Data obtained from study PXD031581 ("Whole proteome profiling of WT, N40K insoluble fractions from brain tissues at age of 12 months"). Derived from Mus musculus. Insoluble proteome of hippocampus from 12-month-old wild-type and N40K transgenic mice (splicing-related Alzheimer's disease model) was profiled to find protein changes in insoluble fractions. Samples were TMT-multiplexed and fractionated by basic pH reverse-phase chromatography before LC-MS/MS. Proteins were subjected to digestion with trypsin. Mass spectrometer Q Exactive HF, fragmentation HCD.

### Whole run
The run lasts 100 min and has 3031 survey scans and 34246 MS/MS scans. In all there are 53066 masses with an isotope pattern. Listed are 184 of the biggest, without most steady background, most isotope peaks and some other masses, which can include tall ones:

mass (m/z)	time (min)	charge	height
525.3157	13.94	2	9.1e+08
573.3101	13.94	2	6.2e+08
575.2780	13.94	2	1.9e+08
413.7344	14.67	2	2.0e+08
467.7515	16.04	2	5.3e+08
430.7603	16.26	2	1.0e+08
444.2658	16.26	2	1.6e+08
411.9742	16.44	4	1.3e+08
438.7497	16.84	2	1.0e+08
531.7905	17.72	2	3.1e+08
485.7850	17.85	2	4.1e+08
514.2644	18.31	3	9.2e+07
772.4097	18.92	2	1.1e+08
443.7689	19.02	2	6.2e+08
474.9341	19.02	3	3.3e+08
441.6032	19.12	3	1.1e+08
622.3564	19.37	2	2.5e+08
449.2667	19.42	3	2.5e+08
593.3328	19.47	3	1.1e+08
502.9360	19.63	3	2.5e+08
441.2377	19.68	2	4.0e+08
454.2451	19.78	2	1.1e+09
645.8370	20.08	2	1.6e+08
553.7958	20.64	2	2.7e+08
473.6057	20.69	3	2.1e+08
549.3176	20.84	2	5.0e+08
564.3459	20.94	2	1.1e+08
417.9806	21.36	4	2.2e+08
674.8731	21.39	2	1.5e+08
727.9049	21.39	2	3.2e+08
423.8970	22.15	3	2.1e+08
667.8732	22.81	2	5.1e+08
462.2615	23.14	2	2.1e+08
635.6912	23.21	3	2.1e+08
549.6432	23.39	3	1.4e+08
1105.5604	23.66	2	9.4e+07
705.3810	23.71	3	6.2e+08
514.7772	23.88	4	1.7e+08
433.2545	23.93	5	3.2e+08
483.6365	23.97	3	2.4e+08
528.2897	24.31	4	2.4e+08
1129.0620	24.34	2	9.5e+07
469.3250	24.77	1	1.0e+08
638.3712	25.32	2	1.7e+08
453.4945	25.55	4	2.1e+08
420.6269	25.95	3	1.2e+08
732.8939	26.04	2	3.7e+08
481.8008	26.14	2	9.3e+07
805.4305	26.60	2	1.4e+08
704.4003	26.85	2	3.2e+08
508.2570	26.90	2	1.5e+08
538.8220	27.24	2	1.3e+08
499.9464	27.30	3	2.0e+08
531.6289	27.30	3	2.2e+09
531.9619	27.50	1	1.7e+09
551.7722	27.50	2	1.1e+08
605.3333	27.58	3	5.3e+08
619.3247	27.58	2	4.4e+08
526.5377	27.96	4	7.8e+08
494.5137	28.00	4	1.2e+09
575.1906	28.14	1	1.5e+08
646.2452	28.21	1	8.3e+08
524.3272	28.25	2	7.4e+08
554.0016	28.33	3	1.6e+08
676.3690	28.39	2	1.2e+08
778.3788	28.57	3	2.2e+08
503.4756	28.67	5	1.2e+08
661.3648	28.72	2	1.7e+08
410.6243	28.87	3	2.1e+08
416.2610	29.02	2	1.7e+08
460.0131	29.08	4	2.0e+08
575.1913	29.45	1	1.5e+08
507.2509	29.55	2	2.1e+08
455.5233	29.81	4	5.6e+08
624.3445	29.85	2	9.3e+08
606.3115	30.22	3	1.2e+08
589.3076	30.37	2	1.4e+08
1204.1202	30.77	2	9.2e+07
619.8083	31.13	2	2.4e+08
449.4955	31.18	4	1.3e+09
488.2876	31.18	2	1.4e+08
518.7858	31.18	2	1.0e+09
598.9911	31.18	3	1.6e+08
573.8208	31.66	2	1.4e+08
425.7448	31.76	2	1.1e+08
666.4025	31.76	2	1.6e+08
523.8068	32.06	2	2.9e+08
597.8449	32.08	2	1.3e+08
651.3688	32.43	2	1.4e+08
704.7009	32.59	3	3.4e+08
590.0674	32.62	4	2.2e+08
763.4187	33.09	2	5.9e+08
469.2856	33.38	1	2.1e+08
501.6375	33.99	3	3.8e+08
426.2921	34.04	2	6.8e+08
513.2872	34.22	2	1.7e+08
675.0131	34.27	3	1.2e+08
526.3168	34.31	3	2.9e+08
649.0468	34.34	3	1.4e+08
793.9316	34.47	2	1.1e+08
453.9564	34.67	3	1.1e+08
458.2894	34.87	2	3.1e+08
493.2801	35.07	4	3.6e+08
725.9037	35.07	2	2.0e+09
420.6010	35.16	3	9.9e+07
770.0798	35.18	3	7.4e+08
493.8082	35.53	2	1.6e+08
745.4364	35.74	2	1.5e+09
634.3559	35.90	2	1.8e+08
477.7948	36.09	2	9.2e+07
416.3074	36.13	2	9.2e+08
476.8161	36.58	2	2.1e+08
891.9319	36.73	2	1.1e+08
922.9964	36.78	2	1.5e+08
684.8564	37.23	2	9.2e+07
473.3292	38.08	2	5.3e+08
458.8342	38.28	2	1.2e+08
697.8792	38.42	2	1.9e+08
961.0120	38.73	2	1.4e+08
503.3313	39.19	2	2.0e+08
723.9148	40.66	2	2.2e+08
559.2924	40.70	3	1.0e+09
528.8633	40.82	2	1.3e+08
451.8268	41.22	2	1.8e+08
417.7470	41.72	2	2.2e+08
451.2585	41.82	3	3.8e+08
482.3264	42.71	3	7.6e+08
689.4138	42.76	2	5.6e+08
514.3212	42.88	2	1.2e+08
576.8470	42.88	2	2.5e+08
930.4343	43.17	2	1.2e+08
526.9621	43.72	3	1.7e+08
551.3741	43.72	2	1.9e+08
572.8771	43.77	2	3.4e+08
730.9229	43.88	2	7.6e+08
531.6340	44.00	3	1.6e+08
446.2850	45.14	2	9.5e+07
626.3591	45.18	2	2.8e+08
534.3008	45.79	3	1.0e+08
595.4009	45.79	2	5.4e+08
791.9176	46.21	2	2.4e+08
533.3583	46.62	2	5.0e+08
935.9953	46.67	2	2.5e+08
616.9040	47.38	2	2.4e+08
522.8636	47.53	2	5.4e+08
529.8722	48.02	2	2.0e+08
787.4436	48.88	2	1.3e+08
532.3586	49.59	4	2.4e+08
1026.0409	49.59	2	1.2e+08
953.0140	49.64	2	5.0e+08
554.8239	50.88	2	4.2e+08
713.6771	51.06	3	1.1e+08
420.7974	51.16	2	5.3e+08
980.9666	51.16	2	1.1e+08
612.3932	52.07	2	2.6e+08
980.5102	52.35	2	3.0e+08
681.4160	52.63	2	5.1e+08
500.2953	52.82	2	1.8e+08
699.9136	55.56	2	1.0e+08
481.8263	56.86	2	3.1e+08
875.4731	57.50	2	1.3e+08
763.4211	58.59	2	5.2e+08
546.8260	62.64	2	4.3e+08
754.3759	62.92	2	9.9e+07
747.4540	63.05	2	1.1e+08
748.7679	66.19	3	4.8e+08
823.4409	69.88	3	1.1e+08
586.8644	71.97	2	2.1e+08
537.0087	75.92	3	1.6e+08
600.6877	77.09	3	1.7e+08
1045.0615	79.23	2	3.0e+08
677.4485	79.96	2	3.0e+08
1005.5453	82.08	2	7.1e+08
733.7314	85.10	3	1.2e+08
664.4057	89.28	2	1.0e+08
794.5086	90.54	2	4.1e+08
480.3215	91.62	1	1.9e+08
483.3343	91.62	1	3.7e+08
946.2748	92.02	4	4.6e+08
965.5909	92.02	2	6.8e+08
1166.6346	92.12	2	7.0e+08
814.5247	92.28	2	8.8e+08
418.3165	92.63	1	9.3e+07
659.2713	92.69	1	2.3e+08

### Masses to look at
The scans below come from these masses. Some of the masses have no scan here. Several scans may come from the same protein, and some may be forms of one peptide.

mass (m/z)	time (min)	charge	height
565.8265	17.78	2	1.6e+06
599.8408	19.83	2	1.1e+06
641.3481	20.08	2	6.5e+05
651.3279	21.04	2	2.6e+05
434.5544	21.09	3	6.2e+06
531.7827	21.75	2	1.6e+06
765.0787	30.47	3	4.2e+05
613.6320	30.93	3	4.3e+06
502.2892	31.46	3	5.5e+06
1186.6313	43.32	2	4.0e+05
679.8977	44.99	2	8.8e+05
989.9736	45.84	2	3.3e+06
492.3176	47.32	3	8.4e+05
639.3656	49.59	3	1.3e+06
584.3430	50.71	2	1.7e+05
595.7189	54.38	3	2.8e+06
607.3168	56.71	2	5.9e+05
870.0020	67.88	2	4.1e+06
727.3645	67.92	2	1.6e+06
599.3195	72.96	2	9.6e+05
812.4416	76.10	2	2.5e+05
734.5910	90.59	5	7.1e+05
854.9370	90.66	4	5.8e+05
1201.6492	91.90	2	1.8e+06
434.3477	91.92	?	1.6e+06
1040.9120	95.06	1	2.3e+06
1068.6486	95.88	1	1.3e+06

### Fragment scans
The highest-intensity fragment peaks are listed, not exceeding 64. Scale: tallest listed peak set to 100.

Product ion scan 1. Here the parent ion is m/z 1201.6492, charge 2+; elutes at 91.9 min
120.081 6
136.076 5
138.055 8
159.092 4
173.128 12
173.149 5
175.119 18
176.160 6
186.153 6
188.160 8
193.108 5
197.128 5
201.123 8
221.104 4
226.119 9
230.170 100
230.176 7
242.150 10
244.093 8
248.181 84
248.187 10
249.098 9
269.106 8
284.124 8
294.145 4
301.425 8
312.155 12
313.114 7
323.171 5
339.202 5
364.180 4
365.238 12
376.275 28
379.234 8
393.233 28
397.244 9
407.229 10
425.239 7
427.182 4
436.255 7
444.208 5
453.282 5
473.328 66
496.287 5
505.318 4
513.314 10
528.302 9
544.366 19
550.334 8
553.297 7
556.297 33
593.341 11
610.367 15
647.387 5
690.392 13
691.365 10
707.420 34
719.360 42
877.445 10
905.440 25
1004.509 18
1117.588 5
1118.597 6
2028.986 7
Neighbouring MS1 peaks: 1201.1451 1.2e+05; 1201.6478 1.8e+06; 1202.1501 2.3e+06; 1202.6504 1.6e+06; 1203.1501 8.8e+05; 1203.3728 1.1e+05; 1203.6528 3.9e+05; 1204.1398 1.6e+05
Proposed sequence: [TMT6plex]-YYYWVINPADSSGIAPK[TMT6plex], probability 99%
From: Neurobeachin (Nbea, Q9EPN1)
Peak identities: {"intact tag": 230.170, "y2+": 473.328, "b3+": 719.360, "b2+": 556.297, "y1+": 376.275, "b1+": 393.233, "b4+": 905.440, "y3+": 544.366, "b5+": 1004.509, "a1+": 365.238, "a4+": 877.445, "int. GIA": 242.150, "a3+": 691.365, "a2+": 528.302, "int. PAD": 284.124, "b6+ 13C": 1118.597, "int. GIAP": 339.202, "b6+": 1117.588, "Imm-Y": 136.076, "Imm-W": 159.092}

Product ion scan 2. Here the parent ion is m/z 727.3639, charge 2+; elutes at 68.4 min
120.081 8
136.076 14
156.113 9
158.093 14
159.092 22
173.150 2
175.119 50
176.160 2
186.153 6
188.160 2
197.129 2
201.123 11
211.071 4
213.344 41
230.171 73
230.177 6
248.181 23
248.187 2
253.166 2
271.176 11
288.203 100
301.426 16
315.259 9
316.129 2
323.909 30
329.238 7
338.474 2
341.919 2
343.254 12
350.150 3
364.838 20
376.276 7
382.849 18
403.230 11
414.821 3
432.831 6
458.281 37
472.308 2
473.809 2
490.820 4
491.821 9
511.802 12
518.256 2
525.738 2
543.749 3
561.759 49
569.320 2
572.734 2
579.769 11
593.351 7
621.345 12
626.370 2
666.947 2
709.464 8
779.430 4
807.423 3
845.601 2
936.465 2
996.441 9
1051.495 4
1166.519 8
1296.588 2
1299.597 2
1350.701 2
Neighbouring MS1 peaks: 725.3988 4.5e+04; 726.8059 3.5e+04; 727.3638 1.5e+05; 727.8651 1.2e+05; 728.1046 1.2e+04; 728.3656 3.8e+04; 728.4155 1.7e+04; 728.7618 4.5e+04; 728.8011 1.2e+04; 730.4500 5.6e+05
Proposed sequence: [TMT6plex]-LDYWEDDLR, probability 99%
From: Neurobeachin (Nbea, Q9EPN1) (or a close relative)
Peak identities: {"y2+": 288.203, "intact tag": 230.171, "y1+": 175.119, "b2+": 458.281, "Imm-W": 159.092, "Imm-Y": 136.076, "y1-NH3+": 158.093, "b3+": 621.345, "b1+": 343.254, "y2-NH3+": 271.176, "y3+": 403.230, "a1+": 315.259, "y7+": 996.441, "b7+": 1166.519, "a3+": 593.351, "a4+": 779.430, "b6+": 1051.495, "b4+": 807.423, "int. YW": 350.150, "b5+": 936.465, "int. WE": 316.129, "y4+": 518.256}

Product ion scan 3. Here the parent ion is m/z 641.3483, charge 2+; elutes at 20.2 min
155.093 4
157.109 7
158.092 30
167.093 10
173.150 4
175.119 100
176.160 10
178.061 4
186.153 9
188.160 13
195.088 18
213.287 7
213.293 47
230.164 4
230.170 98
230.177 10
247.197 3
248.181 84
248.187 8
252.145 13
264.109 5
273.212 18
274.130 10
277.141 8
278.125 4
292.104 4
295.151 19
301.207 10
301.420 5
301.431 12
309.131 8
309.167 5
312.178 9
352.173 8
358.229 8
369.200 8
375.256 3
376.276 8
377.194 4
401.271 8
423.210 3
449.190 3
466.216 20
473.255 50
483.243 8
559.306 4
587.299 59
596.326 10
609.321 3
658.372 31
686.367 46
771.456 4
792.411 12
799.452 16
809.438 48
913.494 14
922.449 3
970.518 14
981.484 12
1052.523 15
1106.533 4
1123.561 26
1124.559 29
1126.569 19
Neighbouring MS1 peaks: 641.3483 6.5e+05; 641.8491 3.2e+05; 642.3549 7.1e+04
Proposed sequence: [TMT6plex]-AGDNVLNGHR, probability 99%
From: SNF-related serine/threonine-protein kinase (Snrk, Q8VDU5)
Peak identities: {"y1+": 175.119, "intact tag": 230.170, "b4+": 587.299, "b3+": 473.255, "y7+": 809.438, "b5+": 686.367, "a5+": 658.372, "y1-NH3+": 158.092, "y4-NH3+": 466.216, "y2-NH3+": 295.151, "a1+": 273.212, "int. GH": 195.088, "b6+": 799.452, "b7+": 913.494, "b8+": 970.518, "y9+": 981.484, "y7-NH3+": 792.411, "y5+": 596.326, "int. GH-CO": 167.093, "b1+": 301.207, "y2+": 312.178, "y3+": 369.200, "y3-NH3+": 352.173, "int. NGH": 309.131, "y4+": 483.243, "b2+": 358.229, "y1-H2O+": 157.109, "a4+": 559.306, "a6+": 771.456}

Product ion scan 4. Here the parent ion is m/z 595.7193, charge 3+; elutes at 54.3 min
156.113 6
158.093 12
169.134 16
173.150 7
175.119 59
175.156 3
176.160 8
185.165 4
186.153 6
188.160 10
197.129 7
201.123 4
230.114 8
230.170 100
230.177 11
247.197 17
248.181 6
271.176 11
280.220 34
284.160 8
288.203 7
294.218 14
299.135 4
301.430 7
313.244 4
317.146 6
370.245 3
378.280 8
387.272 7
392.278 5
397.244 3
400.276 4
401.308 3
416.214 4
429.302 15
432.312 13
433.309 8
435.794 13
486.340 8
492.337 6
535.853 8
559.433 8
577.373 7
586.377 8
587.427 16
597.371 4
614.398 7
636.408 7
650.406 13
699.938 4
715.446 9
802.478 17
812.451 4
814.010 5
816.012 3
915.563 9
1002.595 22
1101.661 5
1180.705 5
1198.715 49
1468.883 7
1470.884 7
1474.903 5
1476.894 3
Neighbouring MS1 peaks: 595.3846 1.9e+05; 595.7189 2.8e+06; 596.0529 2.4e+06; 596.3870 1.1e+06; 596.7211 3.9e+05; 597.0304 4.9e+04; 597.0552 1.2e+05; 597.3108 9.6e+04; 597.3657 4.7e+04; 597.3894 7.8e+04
Proposed sequence: [TMT6plex]-K[TMT6plex]PVSLSTQVVLR, probability 99%
From: SNF-related serine/threonine-protein kinase (Snrk, Q8VDU5)
Peak identities: {"intact tag": 230.170, "y1+": 175.119, "y11+": 1198.715, "y9+": 1002.595, "y7+": 802.478, "b1+": 587.427, "int. PV-CO": 169.134, "b1++": 294.218, "b8++": 650.406, "b4++": 435.794, "y1-NH3+": 158.093, "y2-NH3+": 271.176, "y8+": 915.563, "y6+": 715.446, "int. PVS": 284.160, "a1+": 559.433, "int. TQ": 230.114, "y4+": 486.340, "b7++": 586.377, "b6++": 535.853, "b7-H2O++": 577.373, "int. PV": 197.129, "y2+": 288.203, "y5+": 614.398, "y3+": 387.272, "b5++": 492.337, "int. STQ": 317.146, "y10+": 1101.661, "b3++": 392.278, "y11-H2O+": 1180.705, "int. SL": 201.123, "int. STQV": 416.214, "b9++": 699.938, "y5-NH3+": 597.371, "int. STQ-H2O": 299.135, "y3-NH3+": 370.245, "int. PVSL": 397.244}

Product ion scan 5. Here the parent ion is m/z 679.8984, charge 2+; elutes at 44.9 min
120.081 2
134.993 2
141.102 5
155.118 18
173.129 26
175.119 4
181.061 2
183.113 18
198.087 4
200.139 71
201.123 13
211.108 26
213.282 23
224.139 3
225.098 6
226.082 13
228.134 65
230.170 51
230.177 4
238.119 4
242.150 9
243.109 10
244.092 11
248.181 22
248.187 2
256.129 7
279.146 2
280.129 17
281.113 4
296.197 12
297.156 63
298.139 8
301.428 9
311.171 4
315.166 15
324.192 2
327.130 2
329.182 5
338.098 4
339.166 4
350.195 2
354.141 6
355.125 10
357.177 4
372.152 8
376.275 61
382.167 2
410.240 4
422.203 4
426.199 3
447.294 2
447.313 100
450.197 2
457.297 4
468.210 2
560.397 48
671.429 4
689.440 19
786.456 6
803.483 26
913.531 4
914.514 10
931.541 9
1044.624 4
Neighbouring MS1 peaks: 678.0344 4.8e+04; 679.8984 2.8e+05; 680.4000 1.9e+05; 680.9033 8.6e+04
Proposed sequence: NLSLQNEIAK[TMT6plex], probability 99%
From: Plakophilin-2 (Pkp2, Q9CQ73)
Peak identities: {"y2+": 447.313, "a2+": 200.139, "b2+": 228.134, "b3-H2O+": 297.156, "y1+": 376.275, "intact tag": 230.170, "y3+": 560.397, "int. LS-CO": 173.129, "b2-NH3+": 211.108, "y5+": 803.483, "y4+": 689.440, "int. LS-H2O": 183.113, "b3+": 315.166, "int. LS": 201.123, "int. NE-H2O": 226.082, "int. NE": 244.092, "y6-NH3+": 914.514, "int. QN": 243.109, "y6+": 931.541, "int. LQ": 242.150, "int. QNE": 372.152, "b3-NH3+": 298.139, "int. QNE-H2O": 354.141, "y5-NH3+": 786.456, "int. SLQ": 329.182, "y4-H2O+": 671.429, "b4-H2O+": 410.240, "y6-H2O+": 913.531, "y7+": 1044.624, "int. NEI-H2O": 339.166, "int. SLQ-H2O": 311.171, "int. NEI": 357.177}

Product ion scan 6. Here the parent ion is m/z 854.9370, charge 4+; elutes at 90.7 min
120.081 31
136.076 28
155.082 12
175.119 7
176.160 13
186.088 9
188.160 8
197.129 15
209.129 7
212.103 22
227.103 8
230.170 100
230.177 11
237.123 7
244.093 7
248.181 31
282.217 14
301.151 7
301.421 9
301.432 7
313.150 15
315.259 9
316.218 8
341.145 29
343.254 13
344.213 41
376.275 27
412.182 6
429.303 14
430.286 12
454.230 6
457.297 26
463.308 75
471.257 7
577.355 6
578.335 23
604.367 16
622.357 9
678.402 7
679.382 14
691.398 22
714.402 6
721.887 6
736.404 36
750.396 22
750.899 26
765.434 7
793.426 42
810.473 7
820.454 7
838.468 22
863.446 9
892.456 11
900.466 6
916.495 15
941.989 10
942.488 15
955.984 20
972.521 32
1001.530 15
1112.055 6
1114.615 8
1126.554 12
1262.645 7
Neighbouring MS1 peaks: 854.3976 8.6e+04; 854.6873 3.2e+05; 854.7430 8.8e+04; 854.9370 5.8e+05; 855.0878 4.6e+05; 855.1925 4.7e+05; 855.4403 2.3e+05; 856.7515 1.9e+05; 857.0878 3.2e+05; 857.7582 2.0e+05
Proposed sequence: [TMT6plex]-NIFSFYLNRDPEGQPGGELM[Oxidation]LGGTDSK[TMT6plex], probability 98%
From: Cathepsin D (Ctsd, P18242)
Peak identities: {"intact tag": 230.170, "y2+": 463.308, "y6+": 793.426, "b1+": 344.213, "y5+": 736.404, "Imm-F": 120.081, "int. PGGE": 341.145, "Imm-Y": 136.076, "y1+": 376.275, "b10++ 13C": 750.899, "b2+": 457.297, "y3+": 578.335, "b5+": 838.468, "b4+": 691.398, "int. PGG": 212.103, "b10++": 750.396, "b14++": 955.984, "b3+": 604.367, "b6+": 1001.530, "y4+": 679.382, "a2+": 429.303, "int. PG": 155.082, "b12++": 863.446, "int. GQ": 186.088, "b7+": 1114.615, "int. PE": 227.103, "a1+": 316.218, "b5-H2O+": 820.454, "int. GGE": 244.093, "a5+": 810.473, "int. PGGEL": 454.230, "int. PEGQ": 412.182}

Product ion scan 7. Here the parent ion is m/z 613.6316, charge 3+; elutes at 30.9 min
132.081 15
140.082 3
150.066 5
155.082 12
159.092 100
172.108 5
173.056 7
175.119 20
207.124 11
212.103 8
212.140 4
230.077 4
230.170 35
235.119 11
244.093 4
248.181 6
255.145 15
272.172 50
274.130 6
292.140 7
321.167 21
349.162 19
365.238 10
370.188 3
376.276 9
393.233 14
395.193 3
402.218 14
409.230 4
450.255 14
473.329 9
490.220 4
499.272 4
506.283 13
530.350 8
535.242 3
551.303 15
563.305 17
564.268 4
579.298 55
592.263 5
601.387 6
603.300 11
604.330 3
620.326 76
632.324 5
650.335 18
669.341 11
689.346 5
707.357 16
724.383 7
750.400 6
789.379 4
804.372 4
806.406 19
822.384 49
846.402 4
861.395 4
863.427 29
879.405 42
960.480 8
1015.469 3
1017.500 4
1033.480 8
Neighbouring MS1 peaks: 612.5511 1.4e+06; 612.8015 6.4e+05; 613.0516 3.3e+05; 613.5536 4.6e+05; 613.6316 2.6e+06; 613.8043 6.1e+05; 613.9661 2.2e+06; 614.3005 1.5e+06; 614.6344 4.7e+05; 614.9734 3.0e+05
Proposed sequence: [TMT6plex]-YGEAGDGPGWGGPHPR, probability 99%
From: Valine--tRNA ligase (Vars1, Q9Z1Q9)
Peak identities: {"Imm-W": 159.092, "y6+": 620.326, "b3+": 579.298, "y2+": 272.172, "b6+": 822.384, "b7+": 879.405, "intact tag": 230.170, "y8+": 863.427, "y1+": 175.119, "y7+": 806.406, "int. GGPH": 349.162, "b4+": 650.335, "y5+": 563.305, "b5+": 707.357, "a3+": 551.303, "y2-NH3+": 255.145, "b1+": 393.233, "b2+": 450.255, "y4+": 506.283, "int. GP": 155.082, "int. PH-CO": 207.124, "y6-NH3+": 603.300, "int. PH": 235.119, "a1+": 365.238, "int. GPG": 212.103, "y9+": 960.480, "b9+": 1033.480, "int. GD": 173.056, "int. GPH": 292.140, "b4-H2O+": 632.324, "b5-H2O+": 689.346, "y3+": 409.230, "b6-H2O+": 804.372, "int. GDG": 230.077, "y10+": 1017.500, "int. AGD": 244.093, "b7-H2O+": 861.395, "y8-NH3+": 846.402, "y7-NH3+": 789.379, "y7-NH3++": 395.193, "b9-H2O+": 1015.469}

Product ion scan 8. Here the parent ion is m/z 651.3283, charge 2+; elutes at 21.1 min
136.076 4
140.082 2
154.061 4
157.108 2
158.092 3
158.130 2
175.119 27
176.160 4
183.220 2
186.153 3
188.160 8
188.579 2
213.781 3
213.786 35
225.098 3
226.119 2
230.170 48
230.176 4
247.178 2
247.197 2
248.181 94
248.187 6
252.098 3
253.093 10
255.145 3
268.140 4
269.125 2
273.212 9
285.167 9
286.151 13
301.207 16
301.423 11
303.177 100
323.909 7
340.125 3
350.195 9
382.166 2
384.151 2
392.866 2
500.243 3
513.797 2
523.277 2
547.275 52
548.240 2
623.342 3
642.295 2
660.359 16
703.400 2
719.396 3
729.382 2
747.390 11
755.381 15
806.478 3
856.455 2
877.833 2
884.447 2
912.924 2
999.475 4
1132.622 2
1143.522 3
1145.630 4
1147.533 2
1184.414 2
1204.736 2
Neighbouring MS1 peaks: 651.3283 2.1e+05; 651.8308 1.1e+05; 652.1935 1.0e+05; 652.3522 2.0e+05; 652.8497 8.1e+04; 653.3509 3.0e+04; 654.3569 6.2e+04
Proposed sequence: [TMT6plex]-AMDLSHDQR, probability 99%
From: Neurobeachin (Nbea, Q9EPN1)
Peak identities: {"y2+": 303.177, "b3+": 547.275, "intact tag": 230.170, "y1+": 175.119, "b1+": 301.207, "b4+": 660.359, "y6+": 755.381, "y2-NH3+": 286.151, "b5+": 747.390, "int. HD": 253.093, "y2-H2O+": 285.167, "a1+": 273.212, "b7+": 999.475, "y1-NH3+": 158.092, "int. SH": 225.098, "int. SHD": 340.125, "b7++": 500.243, "a5+": 719.396, "b6+": 884.447, "b5-H2O+": 729.382, "a6+": 856.455, "y1-H2O+": 157.108, "y5+": 642.295}

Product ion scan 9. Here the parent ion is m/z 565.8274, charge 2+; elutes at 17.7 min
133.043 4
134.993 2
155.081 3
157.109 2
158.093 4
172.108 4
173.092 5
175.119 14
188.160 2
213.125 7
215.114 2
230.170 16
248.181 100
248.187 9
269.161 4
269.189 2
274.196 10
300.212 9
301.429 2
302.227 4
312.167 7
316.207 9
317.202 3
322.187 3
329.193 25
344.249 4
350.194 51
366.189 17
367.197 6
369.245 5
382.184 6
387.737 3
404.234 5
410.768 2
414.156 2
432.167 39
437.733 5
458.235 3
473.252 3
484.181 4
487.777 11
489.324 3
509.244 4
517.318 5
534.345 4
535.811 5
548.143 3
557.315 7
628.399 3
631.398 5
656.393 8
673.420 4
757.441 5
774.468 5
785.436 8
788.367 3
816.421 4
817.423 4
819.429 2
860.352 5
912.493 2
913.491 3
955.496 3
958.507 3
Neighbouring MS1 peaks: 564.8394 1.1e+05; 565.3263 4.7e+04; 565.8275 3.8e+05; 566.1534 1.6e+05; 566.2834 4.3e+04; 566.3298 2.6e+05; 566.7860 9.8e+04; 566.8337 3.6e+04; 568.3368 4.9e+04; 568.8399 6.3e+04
Proposed sequence: [TMT6plex]-SSLREPGR, probability 99%
From: Plakophilin-2 (Pkp2, Q9CQ73)
Peak identities: {"y3+": 329.193, "intact tag": 230.170, "y1+": 175.119, "b5-NH3+": 785.436, "b4-NH3+": 656.393, "precursor-NH3++": 557.315, "y3-NH3+": 312.167, "b2+": 404.234, "b3+": 517.318, "y1-NH3+": 158.093, "b4+": 673.420, "b1+": 317.202, "a3+": 489.324, "y4+": 458.235, "y1-H2O+": 157.109, "y2-NH3+": 215.114}

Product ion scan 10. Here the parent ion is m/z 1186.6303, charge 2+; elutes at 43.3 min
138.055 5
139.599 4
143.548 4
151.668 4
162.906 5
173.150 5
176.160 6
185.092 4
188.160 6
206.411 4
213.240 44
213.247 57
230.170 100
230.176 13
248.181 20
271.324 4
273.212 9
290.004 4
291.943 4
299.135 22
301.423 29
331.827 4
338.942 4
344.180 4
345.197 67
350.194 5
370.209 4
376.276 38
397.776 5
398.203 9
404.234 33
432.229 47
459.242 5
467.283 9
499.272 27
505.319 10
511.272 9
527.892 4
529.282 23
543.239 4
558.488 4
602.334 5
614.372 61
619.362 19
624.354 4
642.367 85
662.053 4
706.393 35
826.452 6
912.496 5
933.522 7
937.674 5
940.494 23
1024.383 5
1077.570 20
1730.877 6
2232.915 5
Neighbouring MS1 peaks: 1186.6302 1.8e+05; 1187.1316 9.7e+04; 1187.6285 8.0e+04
Proposed sequence: [TMT6plex]-DSPLPSNVQQGSNISNEK[TMT6plex], probability 99%
From: TBC1 domain family member 8B (Tbc1d8b, A3KGB4)
Peak identities: {"intact tag": 230.170, "b4+": 642.367, "b1+": 345.197, "a4+": 614.372, "b2+": 432.229, "y1+": 376.276, "y4+": 706.393, "a2+": 404.234, "b3+": 529.282, "b7+": 940.494, "int. PSN": 299.135, "y8+": 1077.570, "y3+": 619.362, "y2+": 505.319, "int. PSNV": 398.203, "b3-H2O+": 511.272, "y6+": 933.522, "y14+": 1730.877, "b6+": 826.452, "a7+": 912.496, "y3-NH3+": 602.334, "int. SP": 185.092, "b4-H2O+": 624.354}

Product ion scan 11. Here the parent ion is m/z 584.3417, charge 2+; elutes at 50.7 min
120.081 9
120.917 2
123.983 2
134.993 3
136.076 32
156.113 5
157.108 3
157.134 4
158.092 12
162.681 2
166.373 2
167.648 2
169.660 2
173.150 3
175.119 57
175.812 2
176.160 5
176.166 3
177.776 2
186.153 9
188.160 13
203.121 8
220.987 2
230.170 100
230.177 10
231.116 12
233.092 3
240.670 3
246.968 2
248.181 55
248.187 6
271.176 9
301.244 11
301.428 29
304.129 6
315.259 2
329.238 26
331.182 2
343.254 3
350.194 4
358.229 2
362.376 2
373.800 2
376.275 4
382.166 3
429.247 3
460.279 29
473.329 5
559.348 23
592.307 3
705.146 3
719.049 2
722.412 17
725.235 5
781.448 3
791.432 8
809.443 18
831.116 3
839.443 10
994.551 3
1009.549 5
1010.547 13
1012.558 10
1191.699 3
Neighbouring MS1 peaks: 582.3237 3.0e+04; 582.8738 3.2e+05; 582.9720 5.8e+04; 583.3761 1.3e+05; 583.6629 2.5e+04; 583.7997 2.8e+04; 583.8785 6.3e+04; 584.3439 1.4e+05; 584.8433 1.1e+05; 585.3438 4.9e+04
Proposed sequence: [TMT6plex]-VMVYSALR, probability 98%
From: Gamma-secretase subunit APH-1A (Aph1a, Q8BVF7)
Peak identities: {"intact tag": 230.170, "y1+": 175.119, "Imm-Y": 136.076, "b2+": 460.279, "b1+": 329.238, "b3+": 559.348, "b5+": 809.443, "b4+": 722.412, "y1-NH3+": 158.092, "a1+": 301.244, "y7+": 839.443, "y2-NH3+": 271.176, "b5-H2O+": 791.432, "a5+": 781.448, "y5-NH3+": 592.307, "y1-H2O+": 157.108, "y4-NH3+": 429.247}

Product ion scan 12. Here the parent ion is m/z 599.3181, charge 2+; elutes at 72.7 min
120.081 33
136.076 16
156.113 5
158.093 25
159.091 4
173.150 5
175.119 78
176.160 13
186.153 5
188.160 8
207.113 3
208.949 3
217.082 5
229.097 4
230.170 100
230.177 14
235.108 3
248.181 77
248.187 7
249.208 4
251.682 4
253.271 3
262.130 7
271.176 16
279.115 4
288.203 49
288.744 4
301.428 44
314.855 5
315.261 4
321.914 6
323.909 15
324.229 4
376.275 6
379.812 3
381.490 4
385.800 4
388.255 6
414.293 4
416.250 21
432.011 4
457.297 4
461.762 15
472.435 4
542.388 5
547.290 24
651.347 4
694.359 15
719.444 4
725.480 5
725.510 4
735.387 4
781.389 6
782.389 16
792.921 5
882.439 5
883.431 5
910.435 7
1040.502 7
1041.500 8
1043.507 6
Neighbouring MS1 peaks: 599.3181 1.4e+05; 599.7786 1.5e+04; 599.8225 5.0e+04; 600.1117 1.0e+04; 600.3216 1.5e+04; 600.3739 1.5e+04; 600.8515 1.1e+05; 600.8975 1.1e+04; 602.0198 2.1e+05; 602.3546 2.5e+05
Proposed sequence: [TMT6plex]-WMFSEIR, probability 99%
From: Neurobeachin (Nbea, Q9EPN1)
Peak identities: {"intact tag": 230.170, "y1+": 175.119, "y2+": 288.203, "Imm-F": 120.081, "y1-NH3+": 158.093, "b2+": 547.290, "b1+": 416.250, "y6+": 782.389, "y2-NH3+": 271.176, "b3+": 694.359, "b5+": 910.435, "b4+": 781.389, "a1+": 388.255, "a5+": 882.439, "y5+": 651.347, "Imm-W": 159.091}

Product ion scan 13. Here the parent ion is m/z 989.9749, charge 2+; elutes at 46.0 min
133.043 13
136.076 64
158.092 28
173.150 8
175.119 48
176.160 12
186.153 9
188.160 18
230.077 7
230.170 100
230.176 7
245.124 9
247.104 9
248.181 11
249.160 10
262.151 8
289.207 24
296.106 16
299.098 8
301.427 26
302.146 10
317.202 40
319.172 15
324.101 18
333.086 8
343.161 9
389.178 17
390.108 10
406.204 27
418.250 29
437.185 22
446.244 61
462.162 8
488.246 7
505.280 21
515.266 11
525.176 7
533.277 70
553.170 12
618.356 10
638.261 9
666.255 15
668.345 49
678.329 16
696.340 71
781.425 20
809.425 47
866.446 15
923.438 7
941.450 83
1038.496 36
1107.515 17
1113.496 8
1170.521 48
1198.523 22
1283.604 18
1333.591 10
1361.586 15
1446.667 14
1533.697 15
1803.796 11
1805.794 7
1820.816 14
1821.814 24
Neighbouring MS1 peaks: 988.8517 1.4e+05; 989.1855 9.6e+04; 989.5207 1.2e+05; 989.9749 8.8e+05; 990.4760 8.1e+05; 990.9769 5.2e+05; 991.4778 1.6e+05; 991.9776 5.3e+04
Proposed sequence: [TMT6plex]-SESYIGGDC[Carbamidomethyl]YIVSGSR, probability 99%
From: Neurobeachin (Nbea, Q9EPN1)
Peak identities: {"intact tag": 230.170, "y8+": 941.450, "b4+": 696.340, "b3+": 533.277, "Imm-Y": 136.076, "b2+": 446.244, "a4+": 668.345, "y1+": 175.119, "y11+": 1170.521, "b5+": 809.425, "b1+": 317.202, "b8+": 1038.496, "a2+": 418.250, "y1-NH3+": 158.092, "y4+": 406.204, "a1+": 289.207, "int. C[Carbamidomethyl]YI": 437.185, "b9+": 1198.523, "y7+": 781.425, "int. C[Carbamidomethyl]Y": 324.101, "y12+": 1283.604, "y4-NH3+": 389.178, "b4-H2O+": 678.329, "int. C[Carbamidomethyl]Y-CO": 296.106, "y3+": 319.172, "y14+": 1533.697, "b10+": 1361.586, "b6+": 866.446, "y13+": 1446.667, "Imm-C(cam)": 133.043, "b3-H2O+": 515.266, "a10+": 1333.591, "y3-NH3+": 302.146, "int. GGDC[Carbamidomethyl]": 390.108, "y6+": 618.356, "int. IGGD": 343.161, "y2-NH3+": 245.124, "y2+": 262.151, "int. GDC[Carbamidomethyl]": 333.086, "y10+": 1113.496, "y8-H2O+": 923.438, "int. GGD": 230.077, "y5-NH3+": 488.246}

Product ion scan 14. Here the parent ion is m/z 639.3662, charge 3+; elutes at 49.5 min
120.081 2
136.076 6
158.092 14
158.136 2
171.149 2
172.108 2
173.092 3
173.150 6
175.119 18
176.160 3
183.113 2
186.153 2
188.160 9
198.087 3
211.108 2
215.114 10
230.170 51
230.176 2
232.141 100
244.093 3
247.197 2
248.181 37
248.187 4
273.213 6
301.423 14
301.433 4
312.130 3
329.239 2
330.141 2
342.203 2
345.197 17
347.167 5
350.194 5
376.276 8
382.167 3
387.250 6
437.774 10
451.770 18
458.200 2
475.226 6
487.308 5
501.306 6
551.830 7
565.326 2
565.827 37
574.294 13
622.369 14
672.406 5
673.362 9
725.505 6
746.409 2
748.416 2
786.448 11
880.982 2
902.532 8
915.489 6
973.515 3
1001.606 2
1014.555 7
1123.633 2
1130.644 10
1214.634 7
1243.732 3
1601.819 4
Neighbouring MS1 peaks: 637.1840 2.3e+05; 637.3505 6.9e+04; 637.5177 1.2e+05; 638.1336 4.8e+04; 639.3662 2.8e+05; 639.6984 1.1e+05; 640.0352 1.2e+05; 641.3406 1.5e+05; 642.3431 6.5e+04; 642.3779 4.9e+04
Proposed sequence: [TMT6plex]-DK[TMT6plex]AEVELVVQDGR, probability 99%
From: Vascular cell adhesion protein 1 (Q544V4)
Peak identities: {"y2+": 232.141, "intact tag": 230.170, "b6++": 565.827, "b4++": 451.770, "y1+": 175.119, "b1+": 345.197, "b7++": 622.369, "y1-NH3+": 158.092, "y5+": 574.294, "y7+": 786.448, "b6+": 1130.644, "y2-NH3+": 215.114, "y6+": 673.362, "b4+": 902.532, "y9+": 1014.555, "y11+": 1214.634, "y8+": 915.489, "b5++": 501.306, "y4+": 475.226, "b3++": 387.250, "y3+": 347.167, "int. QD": 244.093, "b7+": 1243.732, "int. VEL": 342.203, "b5+": 1001.606, "y3-NH3+": 330.141, "y4-NH3+": 458.200}

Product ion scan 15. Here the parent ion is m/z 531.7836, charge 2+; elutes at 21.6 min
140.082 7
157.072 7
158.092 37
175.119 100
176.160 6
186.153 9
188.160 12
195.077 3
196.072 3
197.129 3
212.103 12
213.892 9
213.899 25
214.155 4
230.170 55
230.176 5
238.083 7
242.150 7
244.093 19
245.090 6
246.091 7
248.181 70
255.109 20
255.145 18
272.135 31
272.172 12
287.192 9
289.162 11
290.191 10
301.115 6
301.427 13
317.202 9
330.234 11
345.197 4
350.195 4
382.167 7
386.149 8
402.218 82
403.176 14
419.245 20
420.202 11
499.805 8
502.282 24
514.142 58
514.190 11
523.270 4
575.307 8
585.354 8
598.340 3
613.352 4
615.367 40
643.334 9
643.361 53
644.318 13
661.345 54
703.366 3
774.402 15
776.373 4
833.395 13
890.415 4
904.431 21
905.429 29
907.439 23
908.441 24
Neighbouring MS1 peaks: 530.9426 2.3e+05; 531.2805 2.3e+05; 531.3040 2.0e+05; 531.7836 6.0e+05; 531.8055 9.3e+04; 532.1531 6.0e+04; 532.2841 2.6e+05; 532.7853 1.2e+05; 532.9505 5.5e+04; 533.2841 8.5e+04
Proposed sequence: [TMT6plex]-GDQLMNR, probability 95%
From: Vascular cell adhesion protein 1 (Q544V4)
Peak identities: {"y1+": 175.119, "b2+": 402.218, "intact tag": 230.170, "y5+": 661.345, "b4+": 643.361, "a4+": 615.367, "y1-NH3+": 158.092, "y2-NH3+": 272.135, "a3+": 502.282, "int. DQ": 244.093, "b5+": 774.402, "y3-NH3+": 403.176, "y5-NH3+": 644.318, "y2+": 289.162, "y3+": 420.202, "b1+": 287.192, "int. MN": 246.091, "int. QL": 242.150, "y6+": 776.373, "int. QL-CO": 214.155, "precursor-NH3++": 523.270}

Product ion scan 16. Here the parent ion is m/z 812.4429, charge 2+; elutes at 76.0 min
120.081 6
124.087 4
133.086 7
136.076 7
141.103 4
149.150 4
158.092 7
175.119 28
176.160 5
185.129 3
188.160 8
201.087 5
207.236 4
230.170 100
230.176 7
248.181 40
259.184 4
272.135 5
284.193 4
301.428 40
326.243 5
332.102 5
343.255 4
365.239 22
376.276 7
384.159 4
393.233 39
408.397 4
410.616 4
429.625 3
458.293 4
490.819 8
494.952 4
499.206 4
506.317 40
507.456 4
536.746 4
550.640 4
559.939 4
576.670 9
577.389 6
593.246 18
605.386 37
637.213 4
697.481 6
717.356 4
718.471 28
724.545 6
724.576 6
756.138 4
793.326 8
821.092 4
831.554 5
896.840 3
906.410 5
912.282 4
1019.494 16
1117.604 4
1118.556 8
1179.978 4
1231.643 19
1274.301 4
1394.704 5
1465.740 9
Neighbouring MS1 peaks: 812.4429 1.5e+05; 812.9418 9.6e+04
Proposed sequence: [TMT6plex]-YLVLIAESC[Carbamidomethyl]GNR, probability 99%
From: Striated muscle-specific serine/threonine-protein kinase (Speg, Q62407)
Peak identities: {"intact tag": 230.170, "b2+": 506.317, "b1+": 393.233, "b3+": 605.386, "b4+": 718.471, "y1+": 175.119, "a1+": 365.239, "y11+": 1231.643, "y5+": 593.246, "y9+": 1019.494, "y10+": 1118.556, "y7+": 793.326, "y1-NH3+": 158.092, "Imm-Y": 136.076, "a3+": 577.389, "y8+": 906.410, "int. AE": 201.087, "int. C[Carbamidomethyl]GN": 332.102, "b5+": 831.554, "y2-NH3+": 272.135, "int. LVL": 326.243, "int. IA": 185.129}

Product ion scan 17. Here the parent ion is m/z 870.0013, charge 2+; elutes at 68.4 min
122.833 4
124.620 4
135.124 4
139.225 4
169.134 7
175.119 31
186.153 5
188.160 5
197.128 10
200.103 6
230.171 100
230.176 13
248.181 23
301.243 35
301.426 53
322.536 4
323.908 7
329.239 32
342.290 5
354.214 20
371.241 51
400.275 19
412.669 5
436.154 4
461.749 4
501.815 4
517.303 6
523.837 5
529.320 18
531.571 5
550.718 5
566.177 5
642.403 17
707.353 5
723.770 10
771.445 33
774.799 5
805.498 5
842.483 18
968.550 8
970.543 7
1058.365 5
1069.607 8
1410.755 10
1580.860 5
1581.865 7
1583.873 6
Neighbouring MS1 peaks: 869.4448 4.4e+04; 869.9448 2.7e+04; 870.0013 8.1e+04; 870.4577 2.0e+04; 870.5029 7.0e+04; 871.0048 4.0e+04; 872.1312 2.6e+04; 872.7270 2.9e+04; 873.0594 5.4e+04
Proposed sequence: [TMT6plex]-VAELEAQVAVEPVR, probability 99%
From: Isoform 2 of Homer protein homolog 3 (Homer3, Q99JP6-2) (or a close relative)
Peak identities: {"intact tag": 230.171, "y3+": 371.241, "a1+": 301.243, "b5+": 771.445, "b1+": 329.239, "y1+": 175.119, "y3-NH3+": 354.214, "b2+": 400.275, "b3+": 529.320, "b6+": 842.483, "b4+": 642.403, "int. PV": 197.128, "y13+": 1410.755, "b8+": 1069.607, "y9+": 968.550, "b7+": 970.543, "int. PV-CO": 169.134, "int. AQ": 200.103}

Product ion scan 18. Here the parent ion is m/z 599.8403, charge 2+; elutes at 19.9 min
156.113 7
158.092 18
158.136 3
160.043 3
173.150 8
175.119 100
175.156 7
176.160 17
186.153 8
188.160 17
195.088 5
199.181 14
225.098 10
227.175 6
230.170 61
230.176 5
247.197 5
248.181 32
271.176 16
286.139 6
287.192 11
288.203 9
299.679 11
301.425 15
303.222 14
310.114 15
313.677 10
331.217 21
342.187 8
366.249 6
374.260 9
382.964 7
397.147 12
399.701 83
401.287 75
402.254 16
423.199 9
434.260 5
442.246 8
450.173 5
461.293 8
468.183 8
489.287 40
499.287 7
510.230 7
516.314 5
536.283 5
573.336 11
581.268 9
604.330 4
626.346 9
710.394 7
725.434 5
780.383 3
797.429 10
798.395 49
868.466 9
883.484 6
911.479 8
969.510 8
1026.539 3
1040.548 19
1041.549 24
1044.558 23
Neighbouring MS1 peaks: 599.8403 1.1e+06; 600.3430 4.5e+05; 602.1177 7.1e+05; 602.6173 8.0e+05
Proposed sequence: [TMT6plex]-TASHGDLIR, probability 99%
From: Seizure 6-like protein 2 (Sez6l2, Q4V9Z5)
Peak identities: {"y1+": 175.119, "b6++": 399.701, "y3+": 401.287, "intact tag": 230.170, "b6+": 798.395, "b3+": 489.287, "b1+": 331.217, "y1-NH3+": 158.092, "b2+": 402.254, "y2-NH3+": 271.176, "int. HGD": 310.114, "int. LI-CO": 199.181, "a1+": 303.222, "int. SHGD": 397.147, "y5+": 573.336, "y7+": 797.429, "b4++": 313.677, "int. SH": 225.098, "y2+": 288.203, "int. HGDL": 423.199, "a2+": 374.260, "y8+": 868.466, "b4+": 626.346, "b5++": 342.187, "b7+": 911.479, "a3+": 461.293, "y6+": 710.394, "y4-NH3+": 499.287, "a7+": 883.484, "int. LI": 227.175, "int. GDL": 286.139, "y4+": 516.314, "int. HG": 195.088, "b6-H2O+": 780.383}

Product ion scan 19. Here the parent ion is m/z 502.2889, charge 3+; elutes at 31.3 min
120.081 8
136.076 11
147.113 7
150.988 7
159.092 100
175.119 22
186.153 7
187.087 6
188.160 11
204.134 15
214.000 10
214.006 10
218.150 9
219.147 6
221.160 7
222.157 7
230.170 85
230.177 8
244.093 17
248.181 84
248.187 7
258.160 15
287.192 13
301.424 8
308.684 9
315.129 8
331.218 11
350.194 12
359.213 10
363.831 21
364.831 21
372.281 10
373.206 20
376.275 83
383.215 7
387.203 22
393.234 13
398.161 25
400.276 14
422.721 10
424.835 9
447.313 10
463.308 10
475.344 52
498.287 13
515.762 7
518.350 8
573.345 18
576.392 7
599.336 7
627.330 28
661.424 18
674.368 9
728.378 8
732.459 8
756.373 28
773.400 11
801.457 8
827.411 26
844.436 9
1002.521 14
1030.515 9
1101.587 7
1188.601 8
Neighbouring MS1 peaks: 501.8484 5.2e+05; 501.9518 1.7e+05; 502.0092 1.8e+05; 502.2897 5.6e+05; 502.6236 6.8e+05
Proposed sequence: [TMT6plex]-EREEAWVK[TMT6plex], probability 99%
From: Serine/threonine-protein phosphatase 2A 56 kDa regulatory subunit gamma isoform (Ppp2r5c, Q60996)
Peak identities: {"Imm-W": 159.092, "intact tag": 230.170, "y1+": 376.275, "y2+": 475.344, "b4-NH3+": 756.373, "b3-NH3+": 627.330, "b5-NH3+": 827.411, "b4++": 387.203, "y3+": 661.424, "b2++": 258.160, "a6+": 1002.521, "b2-NH3+": 498.287, "y3++": 331.218, "b4+": 773.400, "b5++": 422.721, "b1+": 359.213, "b6+": 1030.515, "b5+": 844.436, "y4+": 732.459, "b6++": 515.762}

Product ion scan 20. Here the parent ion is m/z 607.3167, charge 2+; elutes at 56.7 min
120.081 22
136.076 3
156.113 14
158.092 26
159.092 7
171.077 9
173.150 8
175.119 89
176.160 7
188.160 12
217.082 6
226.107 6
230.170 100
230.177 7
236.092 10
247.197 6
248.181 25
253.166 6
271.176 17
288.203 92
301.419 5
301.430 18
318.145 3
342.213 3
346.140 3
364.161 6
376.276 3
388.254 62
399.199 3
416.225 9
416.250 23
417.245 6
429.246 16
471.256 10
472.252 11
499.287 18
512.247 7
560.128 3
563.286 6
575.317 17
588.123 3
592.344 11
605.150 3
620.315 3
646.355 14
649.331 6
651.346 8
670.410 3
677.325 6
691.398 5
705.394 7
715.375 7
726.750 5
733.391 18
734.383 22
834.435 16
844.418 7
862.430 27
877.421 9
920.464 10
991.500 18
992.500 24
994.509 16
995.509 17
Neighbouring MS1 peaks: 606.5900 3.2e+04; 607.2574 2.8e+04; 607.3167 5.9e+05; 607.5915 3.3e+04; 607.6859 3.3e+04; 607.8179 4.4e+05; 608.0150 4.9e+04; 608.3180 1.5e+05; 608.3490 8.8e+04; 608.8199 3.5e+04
Against scan 12, this peptide measures about 16.00 Da heavier. Recurring here: scan 12's b1+, y1+, y2+ and y5+. Shifted by that mass: that scan's b2+ to 563.286.
Proposed sequence: [TMT6plex]-WM[Oxidation]FSEIR, probability 98%
From: Neurobeachin (Nbea, Q9EPN1)
Peak identities: {"intact tag": 230.170, "y2+": 288.203, "y1+": 175.119, "a1+": 388.254, "b5-CH4SO+": 862.430, "y1-NH3+": 158.092, "b1+": 416.250, "Imm-F": 120.081, "y6-CH4SO+": 734.383, "b2-CH4SO+": 499.287, "b4-CH4SO+": 733.391, "precursor-CH4SO++": 575.317, "y2-NH3+": 271.176, "b3-CH4SO+": 646.355, "y5+": 651.346, "Imm-W": 159.092, "b2+": 563.286, "y3+": 417.245}

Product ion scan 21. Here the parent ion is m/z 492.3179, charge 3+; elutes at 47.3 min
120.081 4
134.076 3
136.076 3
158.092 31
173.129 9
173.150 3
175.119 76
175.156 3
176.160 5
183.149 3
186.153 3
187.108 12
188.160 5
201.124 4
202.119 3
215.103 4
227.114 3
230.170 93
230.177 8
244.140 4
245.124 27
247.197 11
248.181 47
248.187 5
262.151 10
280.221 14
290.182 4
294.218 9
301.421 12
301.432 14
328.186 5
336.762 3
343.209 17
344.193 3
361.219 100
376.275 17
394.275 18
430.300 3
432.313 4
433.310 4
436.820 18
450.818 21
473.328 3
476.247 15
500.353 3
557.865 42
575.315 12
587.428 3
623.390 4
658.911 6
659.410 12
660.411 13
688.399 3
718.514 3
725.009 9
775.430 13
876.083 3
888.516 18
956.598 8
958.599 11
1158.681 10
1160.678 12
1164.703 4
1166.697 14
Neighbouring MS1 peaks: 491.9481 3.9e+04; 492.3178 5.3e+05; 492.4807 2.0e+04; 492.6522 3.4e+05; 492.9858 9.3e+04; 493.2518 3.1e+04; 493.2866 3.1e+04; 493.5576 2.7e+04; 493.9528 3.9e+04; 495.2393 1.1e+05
Proposed sequence: [TMT6plex]-K[TMT6plex]LSLVDVSR, probability 99%
From: SPRY domain-containing protein 4 (Spryd4, Q91WK1)
Peak identities: {"y3+": 361.219, "intact tag": 230.170, "y1+": 175.119, "b6++": 557.865, "y1-NH3+": 158.092, "y2-NH3+": 245.124, "b4++": 450.818, "y8+": 888.516, "b3++": 394.275, "y3-H2O+": 343.209, "y4+": 476.247, "y7+": 775.430, "y5+": 575.315, "int. VS": 187.108, "y2+": 262.151, "b1++": 294.218, "int. LS-CO": 173.129, "int. LVD": 328.186, "y2-H2O+": 244.140, "int. LS": 201.124, "int. VD": 215.103, "b1+": 587.428, "y6+": 688.399, "y3-NH3+": 344.193, "b5++": 500.353}

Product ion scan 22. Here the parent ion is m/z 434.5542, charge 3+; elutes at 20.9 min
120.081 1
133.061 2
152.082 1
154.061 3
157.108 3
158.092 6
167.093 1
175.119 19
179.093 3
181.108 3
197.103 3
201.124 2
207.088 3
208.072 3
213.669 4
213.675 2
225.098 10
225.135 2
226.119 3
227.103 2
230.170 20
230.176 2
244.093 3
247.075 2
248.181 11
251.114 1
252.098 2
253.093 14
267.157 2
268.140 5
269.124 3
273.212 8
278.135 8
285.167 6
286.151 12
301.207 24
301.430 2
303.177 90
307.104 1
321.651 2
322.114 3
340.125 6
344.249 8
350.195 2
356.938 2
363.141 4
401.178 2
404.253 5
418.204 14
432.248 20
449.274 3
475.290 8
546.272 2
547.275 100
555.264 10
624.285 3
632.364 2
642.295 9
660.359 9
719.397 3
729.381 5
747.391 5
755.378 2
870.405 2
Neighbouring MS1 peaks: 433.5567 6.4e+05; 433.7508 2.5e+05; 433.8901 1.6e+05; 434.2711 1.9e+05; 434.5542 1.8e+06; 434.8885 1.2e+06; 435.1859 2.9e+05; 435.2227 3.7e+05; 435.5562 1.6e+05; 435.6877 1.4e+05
Same neutral mass as scan 8, at another charge and at about the same time. Recurring here: scan 8's b1+, b3+, b4+, b5+, y1+, y2+, y5+ and y6+.
Proposed sequence: [TMT6plex]-AMDLSHDQR, probability 99%
From: Neurobeachin (Nbea, Q9EPN1)
Peak identities: {"b3+": 547.275, "y2+": 303.177, "b1+": 301.207, "intact tag": 230.170, "b2+": 432.248, "y1+": 175.119, "y3+": 418.204, "int. HD": 253.093, "y2-NH3+": 286.151, "int. SH": 225.098, "y4+": 555.264, "b4+": 660.359, "y5+": 642.295, "a1+": 273.212, "y4++": 278.135, "y2-H2O+": 285.167, "y1-NH3+": 158.092, "int. SHD": 340.125, "a2+": 404.253, "b5-H2O+": 729.381, "b5+": 747.391, "int. DQ": 244.093, "a5+": 719.397, "int. SH-CO": 197.103, "int. SH-H2O": 207.088, "y1-H2O+": 157.108, "y5-H2O+": 624.285, "int. SHD-H2O": 322.114, "int. MD": 247.075, "int. LS": 201.124, "a4+": 632.364, "y3-NH3+": 401.178, "y6+": 755.378, "y7+": 870.405, "y5++": 321.651}

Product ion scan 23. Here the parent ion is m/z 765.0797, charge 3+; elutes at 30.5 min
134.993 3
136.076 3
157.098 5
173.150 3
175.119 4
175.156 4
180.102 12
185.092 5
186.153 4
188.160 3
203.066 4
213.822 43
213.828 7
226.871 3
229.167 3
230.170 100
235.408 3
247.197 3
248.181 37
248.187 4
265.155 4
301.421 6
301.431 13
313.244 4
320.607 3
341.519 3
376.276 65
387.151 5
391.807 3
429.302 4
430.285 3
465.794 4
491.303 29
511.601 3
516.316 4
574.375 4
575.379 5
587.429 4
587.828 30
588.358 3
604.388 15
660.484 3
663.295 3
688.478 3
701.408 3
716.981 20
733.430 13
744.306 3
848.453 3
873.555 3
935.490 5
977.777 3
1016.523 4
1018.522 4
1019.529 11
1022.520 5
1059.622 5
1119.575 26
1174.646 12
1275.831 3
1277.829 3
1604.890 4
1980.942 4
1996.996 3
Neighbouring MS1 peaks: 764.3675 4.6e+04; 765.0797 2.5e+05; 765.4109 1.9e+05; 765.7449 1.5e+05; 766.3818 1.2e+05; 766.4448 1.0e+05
Proposed sequence: [TMT6plex]-K[TMT6plex]TGQGEDPSSDELDK[TMT6plex], probability 99%
From: E3 UFM1-protein ligase 1 (Ufl1, Q8CCJ3)
Peak identities: {"intact tag": 230.170, "y1+": 376.276, "b7++": 587.828, "y2+": 491.303, "y8+": 1119.575, "y3+": 604.388, "y4+": 733.430, "b7+": 1174.646, "y6+": 935.490, "y7+": 1022.520, "int. DPSS": 387.151, "b6+": 1059.622, "b1+": 587.429, "b5++": 465.794, "y5+": 848.453, "a2+": 660.484, "b4+": 873.555, "b2+": 688.478}

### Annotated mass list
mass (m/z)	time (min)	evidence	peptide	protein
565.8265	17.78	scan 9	[TMT6plex]-SSLREPGR	Pkp2
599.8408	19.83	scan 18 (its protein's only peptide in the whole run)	[TMT6plex]-TASHGDLIR	Sez6l2 (rests on one peptide)
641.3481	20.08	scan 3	[TMT6plex]-AGDNVLNGHR	Snrk
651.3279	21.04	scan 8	[TMT6plex]-AMDLSHDQR	Nbea
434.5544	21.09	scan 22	[TMT6plex]-AMDLSHDQR	Nbea
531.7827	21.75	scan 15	[TMT6plex]-GDQLMNR	Vascular cell adhesion protein 1 (Q544V4)
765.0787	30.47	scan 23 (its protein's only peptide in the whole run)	[TMT6plex]-K[TMT6plex]TGQGEDPSSDELDK[TMT6plex]	Ufl1 (rests on one peptide)
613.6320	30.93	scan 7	[TMT6plex]-YGEAGDGPGWGGPHPR	Vars1
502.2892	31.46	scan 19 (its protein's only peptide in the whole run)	[TMT6plex]-EREEAWVK[TMT6plex]	Ppp2r5c (rests on one peptide)
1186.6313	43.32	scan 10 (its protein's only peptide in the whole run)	[TMT6plex]-DSPLPSNVQQGSNISNEK[TMT6plex]	Tbc1d8b (rests on one peptide)
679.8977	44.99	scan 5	NLSLQNEIAK[TMT6plex]	Pkp2
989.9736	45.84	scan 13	[TMT6plex]-SESYIGGDC[Carbamidomethyl]YIVSGSR	Nbea
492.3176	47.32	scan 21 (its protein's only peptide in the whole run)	[TMT6plex]-K[TMT6plex]LSLVDVSR	Spryd4 (rests on one peptide)
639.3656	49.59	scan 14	[TMT6plex]-DK[TMT6plex]AEVELVVQDGR	Vascular cell adhesion protein 1 (Q544V4)
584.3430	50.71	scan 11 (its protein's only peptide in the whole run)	[TMT6plex]-VMVYSALR	Aph1a (rests on one peptide)
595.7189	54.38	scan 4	[TMT6plex]-K[TMT6plex]PVSLSTQVVLR	Snrk
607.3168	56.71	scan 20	[TMT6plex]-WM[Oxidation]FSEIR	Nbea
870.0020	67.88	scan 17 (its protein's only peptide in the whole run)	[TMT6plex]-VAELEAQVAVEPVR	Homer3 (or a close relative) (rests on one peptide)
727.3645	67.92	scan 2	[TMT6plex]-LDYWEDDLR	Nbea (or a close relative)
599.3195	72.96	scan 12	[TMT6plex]-WMFSEIR	Nbea
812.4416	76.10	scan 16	[TMT6plex]-YLVLIAESC[Carbamidomethyl]GNR	Speg
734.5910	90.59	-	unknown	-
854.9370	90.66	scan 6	[TMT6plex]-NIFSFYLNRDPEGQPGGELM[Oxidation]LGGTDSK[TMT6plex]	Ctsd
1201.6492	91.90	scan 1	[TMT6plex]-YYYWVINPADSSGIAPK[TMT6plex]	Nbea
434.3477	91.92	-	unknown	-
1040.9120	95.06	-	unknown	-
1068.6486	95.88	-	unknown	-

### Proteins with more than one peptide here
- Scans 1, 2, 8, 12, 13, 20 and 22: 5 peptides of Neurobeachin (Nbea, Q9EPN1). These scans cover residues 639-655, 2058-2066, 2197-2203, 2719-2734 and 2899-2907 of its 2936 residues. 1 of the peptides could also come from a close relative.
- Scans 3 and 4: 2 peptides of SNF-related serine/threonine-protein kinase (Snrk, Q8VDU5). These scans cover residues 394-403 and 457-468 of its 748 residues.
- Scans 5 and 9: 2 peptides of Plakophilin-2 (Pkp2, Q9CQ73). These scans cover residues 268-275 and 673-682 of its 795 residues.
- Scans 14 and 15: 2 peptides of Vascular cell adhesion protein 1 (Q544V4). These scans cover residues 155-161 and 300-312 of its 345 residues.